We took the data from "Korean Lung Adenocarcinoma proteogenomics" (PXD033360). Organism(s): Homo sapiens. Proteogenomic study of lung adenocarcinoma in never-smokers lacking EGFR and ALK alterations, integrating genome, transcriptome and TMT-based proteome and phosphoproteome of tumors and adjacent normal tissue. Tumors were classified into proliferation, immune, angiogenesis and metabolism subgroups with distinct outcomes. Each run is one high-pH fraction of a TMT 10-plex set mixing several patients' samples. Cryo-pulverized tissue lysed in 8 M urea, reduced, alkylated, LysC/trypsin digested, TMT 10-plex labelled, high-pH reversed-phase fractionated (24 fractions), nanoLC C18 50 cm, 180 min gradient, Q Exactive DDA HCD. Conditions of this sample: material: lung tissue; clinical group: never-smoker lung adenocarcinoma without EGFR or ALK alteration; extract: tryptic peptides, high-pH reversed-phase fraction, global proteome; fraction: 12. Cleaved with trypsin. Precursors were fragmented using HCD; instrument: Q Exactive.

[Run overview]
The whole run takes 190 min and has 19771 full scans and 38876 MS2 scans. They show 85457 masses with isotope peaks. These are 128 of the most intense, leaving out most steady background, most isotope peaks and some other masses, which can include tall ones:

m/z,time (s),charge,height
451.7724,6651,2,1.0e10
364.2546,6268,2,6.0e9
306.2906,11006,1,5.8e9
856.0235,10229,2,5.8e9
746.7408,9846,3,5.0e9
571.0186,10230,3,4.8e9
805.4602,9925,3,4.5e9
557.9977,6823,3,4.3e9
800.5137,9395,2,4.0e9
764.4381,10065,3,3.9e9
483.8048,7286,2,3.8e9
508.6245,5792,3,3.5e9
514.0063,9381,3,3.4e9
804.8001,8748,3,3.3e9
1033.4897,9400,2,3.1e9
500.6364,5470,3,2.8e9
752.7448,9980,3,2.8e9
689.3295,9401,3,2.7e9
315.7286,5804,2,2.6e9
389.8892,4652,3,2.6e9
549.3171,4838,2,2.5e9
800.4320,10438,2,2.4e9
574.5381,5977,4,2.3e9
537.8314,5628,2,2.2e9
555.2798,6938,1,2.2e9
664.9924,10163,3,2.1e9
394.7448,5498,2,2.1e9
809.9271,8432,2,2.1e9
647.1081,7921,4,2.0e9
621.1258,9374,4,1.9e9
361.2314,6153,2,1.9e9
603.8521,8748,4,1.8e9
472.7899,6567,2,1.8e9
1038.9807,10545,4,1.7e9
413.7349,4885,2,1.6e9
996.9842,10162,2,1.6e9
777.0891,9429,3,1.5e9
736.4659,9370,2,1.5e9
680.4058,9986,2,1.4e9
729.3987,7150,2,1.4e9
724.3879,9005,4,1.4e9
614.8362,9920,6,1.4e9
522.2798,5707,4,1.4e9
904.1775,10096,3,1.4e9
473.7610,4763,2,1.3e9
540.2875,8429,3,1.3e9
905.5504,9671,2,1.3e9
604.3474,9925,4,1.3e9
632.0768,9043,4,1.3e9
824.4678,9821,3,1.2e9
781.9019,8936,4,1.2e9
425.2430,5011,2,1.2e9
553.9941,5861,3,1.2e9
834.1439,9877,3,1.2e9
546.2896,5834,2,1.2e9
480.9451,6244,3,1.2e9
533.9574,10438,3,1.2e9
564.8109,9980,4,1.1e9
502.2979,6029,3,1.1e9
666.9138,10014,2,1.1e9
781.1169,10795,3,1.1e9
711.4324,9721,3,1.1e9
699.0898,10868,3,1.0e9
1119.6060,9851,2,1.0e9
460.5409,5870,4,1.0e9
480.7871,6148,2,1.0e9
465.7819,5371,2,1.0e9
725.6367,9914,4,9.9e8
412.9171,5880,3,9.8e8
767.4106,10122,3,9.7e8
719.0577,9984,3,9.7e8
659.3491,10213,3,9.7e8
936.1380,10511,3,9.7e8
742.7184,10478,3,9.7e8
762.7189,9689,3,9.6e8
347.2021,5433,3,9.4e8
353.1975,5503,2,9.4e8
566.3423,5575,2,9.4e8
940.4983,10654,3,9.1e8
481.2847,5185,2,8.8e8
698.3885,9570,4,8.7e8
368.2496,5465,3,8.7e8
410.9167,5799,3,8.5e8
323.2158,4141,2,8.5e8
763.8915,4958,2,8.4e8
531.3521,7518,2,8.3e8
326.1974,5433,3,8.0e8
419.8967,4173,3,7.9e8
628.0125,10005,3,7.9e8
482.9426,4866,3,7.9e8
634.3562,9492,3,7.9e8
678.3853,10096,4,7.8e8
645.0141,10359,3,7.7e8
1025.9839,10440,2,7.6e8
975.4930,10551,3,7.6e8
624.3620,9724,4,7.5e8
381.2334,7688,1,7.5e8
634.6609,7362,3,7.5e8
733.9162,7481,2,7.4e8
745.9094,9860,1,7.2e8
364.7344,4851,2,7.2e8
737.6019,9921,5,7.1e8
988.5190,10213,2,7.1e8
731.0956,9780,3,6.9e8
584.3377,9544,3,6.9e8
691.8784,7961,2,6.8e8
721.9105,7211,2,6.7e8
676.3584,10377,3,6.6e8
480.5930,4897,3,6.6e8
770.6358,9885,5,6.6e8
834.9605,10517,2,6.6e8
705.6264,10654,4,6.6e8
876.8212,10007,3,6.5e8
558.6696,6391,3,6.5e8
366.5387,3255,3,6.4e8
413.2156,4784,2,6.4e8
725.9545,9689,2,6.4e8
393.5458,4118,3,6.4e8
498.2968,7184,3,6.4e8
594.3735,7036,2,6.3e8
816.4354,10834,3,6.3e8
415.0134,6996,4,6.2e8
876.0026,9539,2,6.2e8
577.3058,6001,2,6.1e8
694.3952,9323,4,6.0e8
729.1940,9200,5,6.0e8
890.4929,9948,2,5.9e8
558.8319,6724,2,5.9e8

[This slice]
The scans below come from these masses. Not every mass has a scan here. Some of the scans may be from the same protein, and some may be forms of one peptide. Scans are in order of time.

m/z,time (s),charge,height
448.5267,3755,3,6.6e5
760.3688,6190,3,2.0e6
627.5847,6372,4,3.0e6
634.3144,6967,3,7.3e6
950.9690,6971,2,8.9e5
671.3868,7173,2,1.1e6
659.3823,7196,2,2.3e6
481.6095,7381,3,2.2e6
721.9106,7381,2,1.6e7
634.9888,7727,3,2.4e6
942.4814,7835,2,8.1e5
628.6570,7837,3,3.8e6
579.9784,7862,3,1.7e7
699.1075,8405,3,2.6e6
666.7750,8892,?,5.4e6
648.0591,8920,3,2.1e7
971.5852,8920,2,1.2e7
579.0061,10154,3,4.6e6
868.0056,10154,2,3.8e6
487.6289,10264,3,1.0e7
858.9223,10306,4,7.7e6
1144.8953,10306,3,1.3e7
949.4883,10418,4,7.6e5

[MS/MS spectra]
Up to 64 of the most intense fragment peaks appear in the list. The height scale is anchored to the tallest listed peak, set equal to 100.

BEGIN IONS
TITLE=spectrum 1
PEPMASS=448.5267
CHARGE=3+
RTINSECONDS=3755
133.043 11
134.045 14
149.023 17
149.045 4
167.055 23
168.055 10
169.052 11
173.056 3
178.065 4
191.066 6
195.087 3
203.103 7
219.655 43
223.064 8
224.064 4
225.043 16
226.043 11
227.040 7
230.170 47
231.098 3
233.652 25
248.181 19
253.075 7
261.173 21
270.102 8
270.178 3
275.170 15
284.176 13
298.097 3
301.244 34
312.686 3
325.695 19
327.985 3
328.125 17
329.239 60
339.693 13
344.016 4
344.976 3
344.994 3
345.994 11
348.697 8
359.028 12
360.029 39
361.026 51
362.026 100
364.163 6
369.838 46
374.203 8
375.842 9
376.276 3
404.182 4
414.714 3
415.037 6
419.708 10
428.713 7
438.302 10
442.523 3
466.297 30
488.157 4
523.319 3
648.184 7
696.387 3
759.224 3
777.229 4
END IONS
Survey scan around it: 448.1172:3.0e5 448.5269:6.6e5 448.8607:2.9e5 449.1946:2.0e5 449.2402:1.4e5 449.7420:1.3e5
Annotated peaks: 134.045 = y1; 191.066 = y2; 328.125 = y3; 488.157 = y4; 648.184 = y5; 777.229 = y6; 329.239 = b1; 466.297 = b2; 233.652 = b2++; 284.176 = b3++; 696.387 = b4; 348.697 = b4++; 428.713 = b5++; 173.056 = y2-H2O; 759.224 = y6-H2O; 275.170 = b3-H2O++; 339.693 = b4-H2O++; 419.708 = b5-H2O++; 301.244 = a1; 438.302 = a2; 442.523 = precursor-H2O+++; 133.043 = Imm-C(cam); 230.170 = cleaved tag
Peptide call: (tmt)-VHTEC(cam)C(cam)HGD (confidence 99%)

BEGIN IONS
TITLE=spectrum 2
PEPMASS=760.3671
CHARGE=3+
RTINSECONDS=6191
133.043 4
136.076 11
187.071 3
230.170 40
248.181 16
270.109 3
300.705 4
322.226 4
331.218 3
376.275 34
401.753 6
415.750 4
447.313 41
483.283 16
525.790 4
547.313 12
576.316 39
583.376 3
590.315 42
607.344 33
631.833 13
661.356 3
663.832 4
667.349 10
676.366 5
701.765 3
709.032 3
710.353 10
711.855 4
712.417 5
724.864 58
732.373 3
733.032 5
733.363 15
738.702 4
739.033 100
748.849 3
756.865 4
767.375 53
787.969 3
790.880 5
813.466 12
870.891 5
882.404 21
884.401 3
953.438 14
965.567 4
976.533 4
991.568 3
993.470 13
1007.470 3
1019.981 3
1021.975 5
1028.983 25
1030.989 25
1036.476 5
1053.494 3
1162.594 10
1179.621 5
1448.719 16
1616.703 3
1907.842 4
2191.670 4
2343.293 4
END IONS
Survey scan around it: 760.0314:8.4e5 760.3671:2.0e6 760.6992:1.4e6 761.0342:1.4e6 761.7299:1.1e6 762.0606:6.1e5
Annotated peaks: 376.275 = y1; 447.313 = y2; 607.344 = y3; 767.375 = y4; 882.404 = y5; 953.438 = y6; 331.218 = b1; 300.705 = b3++; 415.750 = b5++; 525.790 = b7++; 1179.621 = b8; 590.315 = b8++; 663.832 = b9++; 756.865 = b11++; 1036.476 = y7-CH4SO; 583.376 = b3-NH3; 712.417 = b4-NH3; 813.466 = b5-NH3; 976.533 = b6-NH3; 1162.594 = b8-NH3; 1448.719 = b11-CH4SO; 739.033 = precursor-CH4SO+++; 133.043 = Imm-C(cam); 136.076 = Imm-Y; 230.170 = cleaved tag
Peptide call: (tmt)-TLRETYGEM(ox)ADC(cam)C(cam)AK(tmt) (confidence 99%)

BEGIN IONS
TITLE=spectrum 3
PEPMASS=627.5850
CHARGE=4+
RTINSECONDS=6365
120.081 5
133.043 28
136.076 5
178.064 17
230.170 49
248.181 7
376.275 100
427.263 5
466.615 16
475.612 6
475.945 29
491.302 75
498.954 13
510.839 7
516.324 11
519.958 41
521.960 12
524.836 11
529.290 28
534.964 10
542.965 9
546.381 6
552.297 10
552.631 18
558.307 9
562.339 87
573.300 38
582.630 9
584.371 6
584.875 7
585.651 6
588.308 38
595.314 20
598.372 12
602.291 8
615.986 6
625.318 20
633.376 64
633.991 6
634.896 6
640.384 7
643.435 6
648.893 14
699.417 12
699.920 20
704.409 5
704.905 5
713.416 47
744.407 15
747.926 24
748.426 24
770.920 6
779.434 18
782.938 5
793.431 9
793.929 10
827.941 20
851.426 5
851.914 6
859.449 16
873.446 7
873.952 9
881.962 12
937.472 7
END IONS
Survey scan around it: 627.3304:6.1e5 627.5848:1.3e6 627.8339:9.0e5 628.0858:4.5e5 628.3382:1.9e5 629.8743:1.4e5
Annotated peaks: 376.275 = y1; 491.302 = y2; 562.339 = y3; 633.376 = y4; 524.836 = b5++; 598.372 = b6++; 648.893 = b7++; 713.416 = b8++; 475.945 = b8+++; 793.431 = b9++; 529.290 = b9+++; 873.446 = b10++; 582.630 = b10+++; 937.472 = b11++; 625.318 = b11+++; 744.407 = y5-NH3; 516.324 = b5-NH3++; 640.384 = b7-NH3++; 704.409 = b8-H2O++; 704.905 = b8-NH3++; 120.081 = Imm-F; 133.043 = Imm-C(cam); 136.076 = Imm-Y; 230.170 = cleaved tag; 793.929 = b9++ iso1; 873.952 = b10++ iso1
Peptide call: (tmt)-RYK(tmt)AAFTEC(cam)C(cam)QAADK(tmt) via the M+1 peak (confidence 99%)

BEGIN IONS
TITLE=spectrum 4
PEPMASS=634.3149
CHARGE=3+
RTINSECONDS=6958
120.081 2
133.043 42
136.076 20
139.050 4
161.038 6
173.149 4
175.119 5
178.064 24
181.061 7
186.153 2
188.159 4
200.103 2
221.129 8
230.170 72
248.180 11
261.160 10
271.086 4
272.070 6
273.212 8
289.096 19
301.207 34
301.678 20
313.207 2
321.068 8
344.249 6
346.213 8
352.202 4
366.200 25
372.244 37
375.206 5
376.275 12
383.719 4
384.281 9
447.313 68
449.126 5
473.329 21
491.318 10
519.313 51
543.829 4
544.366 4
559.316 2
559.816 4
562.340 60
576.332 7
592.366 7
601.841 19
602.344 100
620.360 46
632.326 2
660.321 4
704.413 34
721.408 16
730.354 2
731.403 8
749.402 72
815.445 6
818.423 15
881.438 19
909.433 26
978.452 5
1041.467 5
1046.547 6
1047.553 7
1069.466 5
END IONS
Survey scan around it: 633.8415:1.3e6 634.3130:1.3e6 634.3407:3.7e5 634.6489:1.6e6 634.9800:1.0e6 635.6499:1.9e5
Annotated peaks: 447.313 = y2; 562.340 = y3; 704.413 = y5; 301.207 = b1; 372.244 = b2; 519.313 = b3; 620.360 = b4; 749.402 = b5; 909.433 = b6; 1069.466 = b7; 815.445 = y6-NH3; 602.344 = b4-H2O; 273.212 = a1; 344.249 = a2; 491.318 = a3; 592.366 = a4; 721.408 = a5; 881.438 = a6; 1041.467 = a7; 200.103 = internal QA; 289.096 = internal C(cam)Q; 321.068 = internal C(cam)C(cam); 449.126 = internal C(cam)C(cam)Q; 120.081 = Imm-F; 133.043 = Imm-C(cam); 230.170 = cleaved tag
Peptide call: (tmt)-AAFTEC(cam)C(cam)QAADK(tmt)A (confidence 99%)

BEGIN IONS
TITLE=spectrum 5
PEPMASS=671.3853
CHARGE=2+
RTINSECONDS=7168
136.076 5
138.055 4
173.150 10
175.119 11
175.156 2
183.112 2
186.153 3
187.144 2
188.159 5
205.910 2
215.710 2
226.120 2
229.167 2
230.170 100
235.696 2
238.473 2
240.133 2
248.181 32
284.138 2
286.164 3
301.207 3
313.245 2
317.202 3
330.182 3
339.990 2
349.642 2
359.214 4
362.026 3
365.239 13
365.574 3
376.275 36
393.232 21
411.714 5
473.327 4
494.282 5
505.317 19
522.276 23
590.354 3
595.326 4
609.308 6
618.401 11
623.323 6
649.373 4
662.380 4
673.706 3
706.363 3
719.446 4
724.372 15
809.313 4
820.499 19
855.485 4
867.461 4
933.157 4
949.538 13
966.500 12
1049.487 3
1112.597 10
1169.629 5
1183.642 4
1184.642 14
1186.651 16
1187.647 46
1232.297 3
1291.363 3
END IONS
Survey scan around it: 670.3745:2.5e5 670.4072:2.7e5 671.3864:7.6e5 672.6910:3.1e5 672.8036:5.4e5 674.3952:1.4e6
Annotated peaks: 376.275 = y1; 505.317 = y2; 618.401 = y3; 719.446 = y4; 820.499 = y5; 949.538 = y6; 393.232 = b1; 522.276 = b2; 623.323 = b3; 724.372 = b4; 966.500 = b6; 706.363 = b4-H2O; 365.239 = a1; 494.282 = a2; 595.326 = a3; 662.380 = precursor-H2O++; 136.076 = Imm-Y; 230.170 = cleaved tag
Peptide call: (tmt)-YETTLEK(tmt) (confidence 99%)

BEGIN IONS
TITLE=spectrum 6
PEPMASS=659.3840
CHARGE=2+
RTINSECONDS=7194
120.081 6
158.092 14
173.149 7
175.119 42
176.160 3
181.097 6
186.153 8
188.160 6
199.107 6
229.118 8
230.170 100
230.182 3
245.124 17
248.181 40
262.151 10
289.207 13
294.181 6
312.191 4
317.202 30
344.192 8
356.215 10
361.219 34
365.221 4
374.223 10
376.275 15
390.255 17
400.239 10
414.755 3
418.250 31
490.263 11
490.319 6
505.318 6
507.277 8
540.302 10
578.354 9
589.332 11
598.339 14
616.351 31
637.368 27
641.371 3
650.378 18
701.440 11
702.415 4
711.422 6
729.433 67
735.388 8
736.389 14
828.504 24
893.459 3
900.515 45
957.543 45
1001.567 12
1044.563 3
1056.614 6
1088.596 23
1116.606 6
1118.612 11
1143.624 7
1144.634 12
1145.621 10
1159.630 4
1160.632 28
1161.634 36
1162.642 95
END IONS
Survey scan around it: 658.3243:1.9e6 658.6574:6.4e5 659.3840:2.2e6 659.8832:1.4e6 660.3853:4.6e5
Annotated peaks: 175.119 = y1; 262.151 = y2; 361.219 = y3; 490.263 = y4; 589.332 = y5; 702.415 = y6; 900.515 = y8; 1001.567 = y9; 317.202 = b1; 418.250 = b2; 616.351 = b4; 729.433 = b5; 828.504 = b6; 957.543 = b7; 1056.614 = b8; 158.092 = y1-NH3; 245.124 = y2-NH3; 344.192 = y3-NH3; 400.239 = b2-H2O; 598.339 = b4-H2O; 711.422 = b5-H2O; 289.207 = a1; 390.255 = a2; 701.440 = a5; 650.378 = precursor-H2O++; 181.097 = internal TP-H2O; 199.107 = internal TP; 229.118 = internal VE; 294.181 = internal PTL-H2O; 312.191 = internal PTL; 540.302 = internal PTLVE; 230.170 = cleaved tag
Peptide call: (tmt)-STPTLVEVSR (confidence 99%)

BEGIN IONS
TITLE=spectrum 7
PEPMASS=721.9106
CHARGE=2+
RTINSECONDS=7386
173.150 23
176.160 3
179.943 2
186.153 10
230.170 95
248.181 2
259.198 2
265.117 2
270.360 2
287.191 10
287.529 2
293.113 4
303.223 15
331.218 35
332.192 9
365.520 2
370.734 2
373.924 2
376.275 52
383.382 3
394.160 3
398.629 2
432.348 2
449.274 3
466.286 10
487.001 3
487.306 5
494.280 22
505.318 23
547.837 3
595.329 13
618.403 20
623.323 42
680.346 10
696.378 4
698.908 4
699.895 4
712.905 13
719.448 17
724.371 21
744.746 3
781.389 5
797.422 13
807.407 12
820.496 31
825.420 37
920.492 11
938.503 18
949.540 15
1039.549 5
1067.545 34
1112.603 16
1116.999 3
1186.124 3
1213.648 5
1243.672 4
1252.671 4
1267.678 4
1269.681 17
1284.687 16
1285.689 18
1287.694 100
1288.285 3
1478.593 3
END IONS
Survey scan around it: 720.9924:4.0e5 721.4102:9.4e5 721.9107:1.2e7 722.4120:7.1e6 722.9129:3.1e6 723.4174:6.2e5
Against scan 5, this peptide measures about 101.05 Da heavier. The peaks in common include scan 5's y1, y2, y3, y4, y5 and y6. Shifted by that mass: that scan's b1 to 494.280 (b2 here), b2 to 623.323 (b3 here), b3 to 724.371 (b4 here), b4 to 825.420 (b5 here), b6 to 1067.545 (b7 here).
Annotated peaks: 376.275 = y1; 505.318 = y2; 618.403 = y3; 719.448 = y4; 820.496 = y5; 949.540 = y6; 1112.603 = y7; 331.218 = b1; 494.280 = b2; 623.323 = b3; 724.371 = b4; 825.420 = b5; 938.503 = b6; 1067.545 = b7; 487.306 = y2-H2O; 807.407 = b5-H2O; 920.492 = b6-H2O; 303.223 = a1; 466.286 = a2; 595.329 = a3; 696.378 = a4; 797.422 = a5; 1039.549 = a7; 712.905 = precursor-H2O++; 265.117 = internal YE-CO; 293.113 = internal YE; 394.160 = internal YET; 230.170 = cleaved tag
Peptide call: (tmt)-TYETTLEK(tmt) (confidence 99%)

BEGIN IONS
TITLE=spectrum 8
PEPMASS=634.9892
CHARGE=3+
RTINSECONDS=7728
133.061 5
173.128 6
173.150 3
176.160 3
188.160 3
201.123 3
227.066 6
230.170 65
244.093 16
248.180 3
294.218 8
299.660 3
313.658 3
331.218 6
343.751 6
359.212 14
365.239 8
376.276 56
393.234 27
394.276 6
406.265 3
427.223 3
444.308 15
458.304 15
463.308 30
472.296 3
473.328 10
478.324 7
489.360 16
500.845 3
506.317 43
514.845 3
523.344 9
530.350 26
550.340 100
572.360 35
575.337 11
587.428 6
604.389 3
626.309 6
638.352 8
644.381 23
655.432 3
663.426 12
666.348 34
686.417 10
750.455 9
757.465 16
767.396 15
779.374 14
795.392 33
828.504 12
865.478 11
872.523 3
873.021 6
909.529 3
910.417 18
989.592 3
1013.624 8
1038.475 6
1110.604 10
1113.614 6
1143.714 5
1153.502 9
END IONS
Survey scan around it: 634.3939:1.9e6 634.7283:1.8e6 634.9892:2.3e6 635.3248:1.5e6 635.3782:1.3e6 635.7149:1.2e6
Annotated peaks: 376.276 = y1; 463.308 = y2; 550.340 = y3; 663.426 = y4; 750.455 = y5; 865.478 = y6; 393.234 = b1; 506.317 = b2; 666.348 = b3; 795.392 = b4; 910.417 = b5; 1038.475 = b6; 1153.502 = b7; 365.239 = a1; 478.324 = a2; 638.352 = a3; 767.396 = a4; 173.128 = internal SI-CO; 201.123 = internal SI; 244.093 = internal N(deam)Q; 230.170 = cleaved tag
Peptide call: (tmt)-YIC(cam)EN(deam)QDSISSK(tmt) (confidence 98%)

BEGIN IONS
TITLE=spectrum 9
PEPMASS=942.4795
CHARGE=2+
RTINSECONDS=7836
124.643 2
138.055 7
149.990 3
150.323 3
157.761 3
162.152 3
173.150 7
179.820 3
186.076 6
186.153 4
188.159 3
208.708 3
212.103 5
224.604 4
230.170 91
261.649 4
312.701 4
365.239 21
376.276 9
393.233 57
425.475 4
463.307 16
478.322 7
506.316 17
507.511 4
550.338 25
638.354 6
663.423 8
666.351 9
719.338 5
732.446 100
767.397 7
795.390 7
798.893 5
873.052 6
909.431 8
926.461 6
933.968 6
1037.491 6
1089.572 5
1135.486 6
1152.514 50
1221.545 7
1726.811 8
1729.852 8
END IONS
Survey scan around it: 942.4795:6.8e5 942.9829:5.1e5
Against scan 8, the neutral mass is about 19.00 Da lighter. Shared peaks include that scan's b1, b2, b3, b4, y1, y2, y3 and y4.
Annotated peaks: 376.276 = y1; 463.307 = y2; 550.338 = y3; 663.423 = y4; 732.446 = y5; 1089.572 = y8; 393.233 = b1; 506.316 = b2; 666.351 = b3; 795.390 = b4; 909.431 = b5; 1037.491 = b6; 1152.514 = b7; 1221.545 = b8; 1135.486 = b7-NH3; 365.239 = a1; 478.322 = a2; 638.354 = a3; 767.397 = a4; 933.968 = precursor-NH3++; 230.170 = cleaved tag
Peptide call: (tmt)-YIC(cam)ENQDS(-h2o)ISSK(tmt) (confidence 90%)

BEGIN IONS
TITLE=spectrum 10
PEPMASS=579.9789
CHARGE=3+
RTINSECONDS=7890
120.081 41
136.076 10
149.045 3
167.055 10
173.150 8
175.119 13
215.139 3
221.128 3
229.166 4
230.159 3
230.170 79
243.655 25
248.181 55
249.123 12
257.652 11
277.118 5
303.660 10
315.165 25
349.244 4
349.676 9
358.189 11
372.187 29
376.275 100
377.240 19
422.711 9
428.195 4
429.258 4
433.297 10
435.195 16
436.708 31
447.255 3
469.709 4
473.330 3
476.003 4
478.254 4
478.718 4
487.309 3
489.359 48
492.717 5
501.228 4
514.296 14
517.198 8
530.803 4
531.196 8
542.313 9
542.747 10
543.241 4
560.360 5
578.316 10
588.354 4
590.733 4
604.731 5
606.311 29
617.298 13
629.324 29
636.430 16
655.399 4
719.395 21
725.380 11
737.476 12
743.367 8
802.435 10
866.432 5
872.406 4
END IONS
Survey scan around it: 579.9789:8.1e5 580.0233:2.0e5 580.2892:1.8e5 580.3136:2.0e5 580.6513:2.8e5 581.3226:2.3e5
Annotated peaks: 376.275 = y1; 489.359 = y2; 636.430 = y3; 737.476 = y4; 377.240 = b1; 514.296 = b2; 257.652 = b2++; 629.324 = b3; 315.165 = b3++; 743.367 = b4; 372.187 = b4++; 872.406 = b5; 436.708 = b5++; 501.228 = b6++; 428.195 = b5-NH3++; 492.717 = b6-NH3++; 542.747 = b7-H2O++; 543.241 = b7-NH3++; 349.244 = a1; 221.128 = internal TF-CO; 249.123 = internal TF; 120.081 = Imm-F; 230.170 = cleaved tag
Peptide call: (tmt)-FHDNEETFLK(tmt) (confidence 99%)

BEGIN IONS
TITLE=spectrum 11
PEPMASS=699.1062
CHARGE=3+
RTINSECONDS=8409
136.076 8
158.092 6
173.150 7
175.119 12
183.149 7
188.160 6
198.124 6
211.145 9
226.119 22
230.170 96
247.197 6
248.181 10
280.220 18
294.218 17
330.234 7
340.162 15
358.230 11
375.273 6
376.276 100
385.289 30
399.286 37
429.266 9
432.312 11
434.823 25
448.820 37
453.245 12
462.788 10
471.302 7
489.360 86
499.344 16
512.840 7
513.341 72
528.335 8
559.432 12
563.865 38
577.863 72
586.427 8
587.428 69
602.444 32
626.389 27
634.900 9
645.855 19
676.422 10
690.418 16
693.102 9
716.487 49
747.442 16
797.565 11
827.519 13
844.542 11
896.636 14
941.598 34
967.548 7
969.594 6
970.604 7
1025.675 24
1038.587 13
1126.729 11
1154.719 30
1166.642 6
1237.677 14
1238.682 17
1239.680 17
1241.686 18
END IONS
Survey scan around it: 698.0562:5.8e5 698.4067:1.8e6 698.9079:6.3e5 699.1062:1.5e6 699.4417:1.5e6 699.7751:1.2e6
Annotated peaks: 376.276 = y1; 489.360 = y2; 602.444 = y3; 716.487 = y4; 844.542 = y5; 941.598 = y6; 471.302 = y6++; 587.428 = b1; 294.218 = b1++; 797.565 = b3; 399.286 = b3++; 896.636 = b4; 448.820 = b4++; 1025.675 = b5; 513.341 = b5++; 1154.719 = b6; 577.863 = b6++; 626.389 = b7++; 690.418 = b8++; 747.442 = b9++; 827.519 = y5-NH3; 462.788 = y6-NH3++; 559.432 = a1; 1126.729 = a6; 693.102 = precursor-H2O+++; 183.149 = internal PL-CO; 198.124 = internal PQ-CO; 211.145 = internal PL; 226.119 = internal PQ; 340.162 = internal PQN; 453.245 = internal PQNL; 230.170 = cleaved tag
Peptide call: (tmt)-K(tmt)PLVEEPQNLIK(tmt) (confidence 99%)

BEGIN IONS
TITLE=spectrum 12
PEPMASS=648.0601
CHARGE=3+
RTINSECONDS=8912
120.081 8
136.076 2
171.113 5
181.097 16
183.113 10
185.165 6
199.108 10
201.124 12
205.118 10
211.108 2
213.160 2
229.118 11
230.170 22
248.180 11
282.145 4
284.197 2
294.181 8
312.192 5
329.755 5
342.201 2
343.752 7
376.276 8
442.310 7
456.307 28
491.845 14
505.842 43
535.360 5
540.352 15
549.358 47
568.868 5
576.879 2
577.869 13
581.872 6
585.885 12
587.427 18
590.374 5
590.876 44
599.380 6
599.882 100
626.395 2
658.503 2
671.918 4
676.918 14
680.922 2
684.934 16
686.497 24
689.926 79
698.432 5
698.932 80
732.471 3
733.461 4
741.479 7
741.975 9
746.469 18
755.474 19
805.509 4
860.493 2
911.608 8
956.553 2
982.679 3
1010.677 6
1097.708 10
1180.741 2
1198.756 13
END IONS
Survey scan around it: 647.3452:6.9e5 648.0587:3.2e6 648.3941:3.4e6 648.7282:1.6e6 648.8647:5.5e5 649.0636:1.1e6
Annotated peaks: 205.118 = y2; 587.427 = b1; 686.497 = b2; 343.752 = b2++; 911.608 = b4; 456.307 = b4++; 1010.677 = b5; 505.842 = b5++; 1097.708 = b6; 549.358 = b6++; 1198.756 = b7; 599.882 = b7++; 698.932 = b9++; 755.474 = b10++; 540.352 = b6-H2O++; 1180.741 = b7-H2O; 590.876 = b7-H2O++; 689.926 = b9-H2O++; 746.469 = b10-H2O++; 658.503 = a2; 982.679 = a5; 171.113 = internal TP-CO; 181.097 = internal TP-H2O; 185.165 = internal LV-CO; 199.108 = internal TP; 201.124 = internal VE-CO; 211.108 = internal VE-H2O; 213.160 = internal LV; 229.118 = internal VE; 294.181 = internal PTL-H2O; 312.192 = internal PTL; 342.201 = internal LVE; 230.170 = cleaved tag
Peptide call: (tmt)-K(tmt)VPQVSTPTLVEVS (confidence 99%)

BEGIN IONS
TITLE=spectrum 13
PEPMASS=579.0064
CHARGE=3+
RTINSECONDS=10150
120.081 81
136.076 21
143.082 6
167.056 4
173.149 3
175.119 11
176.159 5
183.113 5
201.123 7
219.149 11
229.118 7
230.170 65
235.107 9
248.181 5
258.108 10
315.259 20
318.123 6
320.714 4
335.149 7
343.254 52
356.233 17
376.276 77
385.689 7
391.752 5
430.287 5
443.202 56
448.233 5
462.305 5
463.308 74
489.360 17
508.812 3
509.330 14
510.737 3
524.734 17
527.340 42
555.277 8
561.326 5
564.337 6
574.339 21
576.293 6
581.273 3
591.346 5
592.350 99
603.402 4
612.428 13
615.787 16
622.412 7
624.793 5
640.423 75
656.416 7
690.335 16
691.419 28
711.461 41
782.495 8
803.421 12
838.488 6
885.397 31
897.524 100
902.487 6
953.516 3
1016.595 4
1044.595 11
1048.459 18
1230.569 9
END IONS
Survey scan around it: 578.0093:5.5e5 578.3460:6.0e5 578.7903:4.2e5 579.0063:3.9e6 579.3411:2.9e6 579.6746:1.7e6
Annotated peaks: 376.276 = y1; 463.308 = y2; 592.350 = y3; 691.419 = y4; 838.488 = y5; 953.516 = y6; 343.254 = b1; 527.340 = b3; 640.423 = b4; 711.461 = b5; 782.495 = b6; 897.524 = b7; 1044.595 = b8; 574.339 = y3-H2O; 509.330 = b3-H2O; 622.412 = b4-H2O; 315.259 = a1; 612.428 = a4; 1016.595 = a8; 143.082 = internal AA; 183.113 = internal SL-H2O; 201.123 = internal SL; 229.118 = internal VE; 258.108 = internal AAD; 555.277 = internal PSLAAD; 120.081 = Imm-F; 230.170 = cleaved tag
Peptide call: (tmt)-LPSLAADFVESK(tmt) (confidence 99%)

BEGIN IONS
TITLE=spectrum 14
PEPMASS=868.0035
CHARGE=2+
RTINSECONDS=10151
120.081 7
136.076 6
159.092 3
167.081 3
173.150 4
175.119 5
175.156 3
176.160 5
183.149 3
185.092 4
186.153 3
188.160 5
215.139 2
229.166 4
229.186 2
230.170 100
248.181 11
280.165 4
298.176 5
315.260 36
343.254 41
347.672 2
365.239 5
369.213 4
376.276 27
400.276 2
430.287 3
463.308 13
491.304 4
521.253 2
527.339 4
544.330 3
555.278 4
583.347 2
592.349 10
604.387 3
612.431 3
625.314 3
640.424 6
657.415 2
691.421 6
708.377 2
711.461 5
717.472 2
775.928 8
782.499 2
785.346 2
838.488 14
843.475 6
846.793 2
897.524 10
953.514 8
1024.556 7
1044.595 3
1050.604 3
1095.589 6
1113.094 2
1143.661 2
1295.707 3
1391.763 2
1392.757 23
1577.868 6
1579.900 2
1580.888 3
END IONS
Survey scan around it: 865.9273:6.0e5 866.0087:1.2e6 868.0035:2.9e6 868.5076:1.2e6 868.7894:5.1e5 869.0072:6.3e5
The same neutral mass as scan 13, at another charge and at about the same time. Shared peaks include that scan's b7, b8, y1, y2, y3, y4, y5 and y6.
Annotated peaks: 376.276 = y1; 463.308 = y2; 592.349 = y3; 691.421 = y4; 838.488 = y5; 953.514 = y6; 1024.556 = y7; 1095.589 = y8; 1295.707 = y10; 1392.757 = y11; 343.254 = b1; 527.339 = b3; 640.424 = b4; 711.461 = b5; 782.499 = b6; 897.524 = b7; 1044.595 = b8; 1143.661 = b9; 315.260 = a1; 612.431 = a4; 167.081 = internal PS-H2O; 185.092 = internal PS; 280.165 = internal PSL-H2O; 298.176 = internal PSL; 369.213 = internal PSLA; 555.278 = internal PSLAAD; 120.081 = Imm-F; 230.170 = cleaved tag
Peptide call: (tmt)-LPSLAADFVESK(tmt) (confidence 99%)

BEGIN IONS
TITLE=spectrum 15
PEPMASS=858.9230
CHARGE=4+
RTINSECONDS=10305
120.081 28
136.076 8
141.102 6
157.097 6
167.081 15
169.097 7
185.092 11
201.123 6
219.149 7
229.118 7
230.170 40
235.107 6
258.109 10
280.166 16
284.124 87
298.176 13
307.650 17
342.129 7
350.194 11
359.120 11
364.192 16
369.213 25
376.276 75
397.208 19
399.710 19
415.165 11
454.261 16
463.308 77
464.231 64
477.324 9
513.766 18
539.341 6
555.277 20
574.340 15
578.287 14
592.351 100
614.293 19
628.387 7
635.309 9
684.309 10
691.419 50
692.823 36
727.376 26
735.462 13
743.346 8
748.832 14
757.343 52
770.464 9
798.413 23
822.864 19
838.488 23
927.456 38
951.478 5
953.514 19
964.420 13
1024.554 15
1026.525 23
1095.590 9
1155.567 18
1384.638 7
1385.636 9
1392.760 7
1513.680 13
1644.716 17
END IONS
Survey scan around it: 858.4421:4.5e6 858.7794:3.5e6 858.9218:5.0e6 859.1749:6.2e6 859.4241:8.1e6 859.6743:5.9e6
Compared with scan 13, the neutral mass is about 1697.67 Da heavier. Shared peaks include scan 13's y1, y2, y3, y4, y5 and y6.
Annotated peaks: 376.276 = y1; 463.308 = y2; 592.351 = y3; 691.419 = y4; 838.488 = y5; 953.514 = y6; 1024.554 = y7; 1095.590 = y8; 1392.760 = y11; 454.261 = b2; 614.293 = b3; 307.650 = b3++; 727.376 = b4; 364.192 = b4++; 798.413 = b5; 399.710 = b5++; 927.456 = b6; 464.231 = b6++; 1026.525 = b7; 513.766 = b7++; 1155.567 = b8; 578.287 = b8++; 635.309 = b9++; 1384.638 = b10; 692.823 = b10++; 1513.680 = b11; 757.343 = b11++; 1644.716 = b12; 822.864 = b12++; 964.420 = b15++; 574.340 = y3-H2O; 684.309 = b10-NH3++; 748.832 = b11-NH3++; 141.102 = internal PA-CO; 157.097 = internal PS-CO; 167.081 = internal PS-H2O; 169.097 = internal PA; 185.092 = internal PS; 201.123 = internal SL; 229.118 = internal EV; 258.109 = internal AAD; 280.166 = internal LPS-H2O; 284.124 = internal PAD; 298.176 = internal LPS; 359.120 = internal END; 369.213 = internal PSLA; 397.208 = internal PADL; 415.165 = internal MPAD; 555.277 = internal PSLAAD; 120.081 = Imm-F; 230.170 = cleaved tag; 1385.636 = b10 iso1
Peptide call: (tmt)-SHC(cam)IAEVENDEMPADLPSLAADFVESK(tmt) (confidence 99%)

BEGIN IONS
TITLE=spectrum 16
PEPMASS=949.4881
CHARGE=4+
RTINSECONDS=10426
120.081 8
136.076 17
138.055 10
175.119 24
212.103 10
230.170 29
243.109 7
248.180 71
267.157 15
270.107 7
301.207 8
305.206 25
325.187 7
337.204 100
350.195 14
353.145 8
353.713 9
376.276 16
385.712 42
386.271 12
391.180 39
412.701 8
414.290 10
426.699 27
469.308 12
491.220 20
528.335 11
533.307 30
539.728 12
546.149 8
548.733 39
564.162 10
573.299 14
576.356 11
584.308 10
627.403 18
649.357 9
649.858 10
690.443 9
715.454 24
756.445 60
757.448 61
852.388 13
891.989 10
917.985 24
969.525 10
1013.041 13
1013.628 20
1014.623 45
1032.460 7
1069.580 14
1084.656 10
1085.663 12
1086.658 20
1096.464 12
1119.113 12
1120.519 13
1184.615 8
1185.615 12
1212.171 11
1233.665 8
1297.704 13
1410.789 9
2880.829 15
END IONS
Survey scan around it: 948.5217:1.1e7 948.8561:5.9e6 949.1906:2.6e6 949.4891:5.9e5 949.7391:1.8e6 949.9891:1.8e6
Annotated peaks: 175.119 = y1; 573.299 = y5; 1297.704 = y9; 649.357 = y9++; 1410.789 = y10; 891.989 = y13++; 1013.041 = y15++; 1069.580 = y16++; 1119.113 = y17++; 1212.171 = y19++; 386.271 = b1; 533.307 = b2; 267.157 = b2++; 391.180 = b4++; 852.388 = b5; 426.699 = b5++; 491.220 = b6++; 1096.464 = b7; 548.733 = b7++; 469.308 = b2-CH4SO; 1032.460 = b7-CH4SO; 539.728 = b7-H2O++; 564.162 = internal PC(triox)AED; 136.076 = Imm-Y; 230.170 = cleaved tag; 649.858 = y9++ iso1
Peptide call: (tmt)-RM(ox)PC(triox)AEDYLSVVLNQLC(cam)VLHEK(tmt)TPVSDR (confidence 85%)

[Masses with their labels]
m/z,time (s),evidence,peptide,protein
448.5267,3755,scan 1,(tmt)-VHTEC(cam)C(cam)HGD,ALB
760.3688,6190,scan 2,(tmt)-TLRETYGEM(ox)ADC(cam)C(cam)AK(tmt),ALB
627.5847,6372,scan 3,(tmt)-RYK(tmt)AAFTEC(cam)C(cam)QAADK(tmt) via the M+1 peak,ALB
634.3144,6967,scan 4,(tmt)-AAFTEC(cam)C(cam)QAADK(tmt)A,ALB
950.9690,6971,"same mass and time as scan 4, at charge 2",(tmt)-AAFTEC(cam)C(cam)QAADK(tmt)A,ALB
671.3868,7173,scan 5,(tmt)-YETTLEK(tmt),ALB
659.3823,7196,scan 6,(tmt)-STPTLVEVSR,ALB
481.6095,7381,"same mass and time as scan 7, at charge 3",(tmt)-TYETTLEK(tmt),ALB
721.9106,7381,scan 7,(tmt)-TYETTLEK(tmt),ALB
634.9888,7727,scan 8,(tmt)-YIC(cam)EN(deam)QDSISSK(tmt),ALB
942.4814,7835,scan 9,(tmt)-YIC(cam)ENQDS(-h2o)ISSK(tmt),ALB
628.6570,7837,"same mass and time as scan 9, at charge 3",(tmt)-YIC(cam)ENQDS(-h2o)ISSK(tmt),ALB
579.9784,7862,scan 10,(tmt)-FHDNEETFLK(tmt),ALB
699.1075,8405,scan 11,(tmt)-K(tmt)PLVEEPQNLIK(tmt),ALB
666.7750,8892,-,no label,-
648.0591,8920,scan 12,(tmt)-K(tmt)VPQVSTPTLVEVS,ALB
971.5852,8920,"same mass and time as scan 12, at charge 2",(tmt)-K(tmt)VPQVSTPTLVEVS,ALB
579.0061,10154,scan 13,(tmt)-LPSLAADFVESK(tmt),ALB
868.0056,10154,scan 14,(tmt)-LPSLAADFVESK(tmt),ALB
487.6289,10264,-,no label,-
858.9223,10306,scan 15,(tmt)-SHC(cam)IAEVENDEMPADLPSLAADFVESK(tmt),ALB
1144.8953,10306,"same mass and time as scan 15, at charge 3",(tmt)-SHC(cam)IAEVENDEMPADLPSLAADFVESK(tmt),ALB
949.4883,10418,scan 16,(tmt)-RM(ox)PC(triox)AEDYLSVVLNQLC(cam)VLHEK(tmt)TPVSDR,ALB

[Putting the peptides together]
- Scans 1, 2, 3, 4, 5, 6, 7, 8, 9, 10, 11, 12, 13, 14, 15 and 16: 14 peptides of Albumin (ALB, P02768). These scans cover residues 103-117, 151-160, 184-199, 265-273, 287-298, 311-337, 376-383, 402-413, 438-452 and 469-496 of its 609 residues.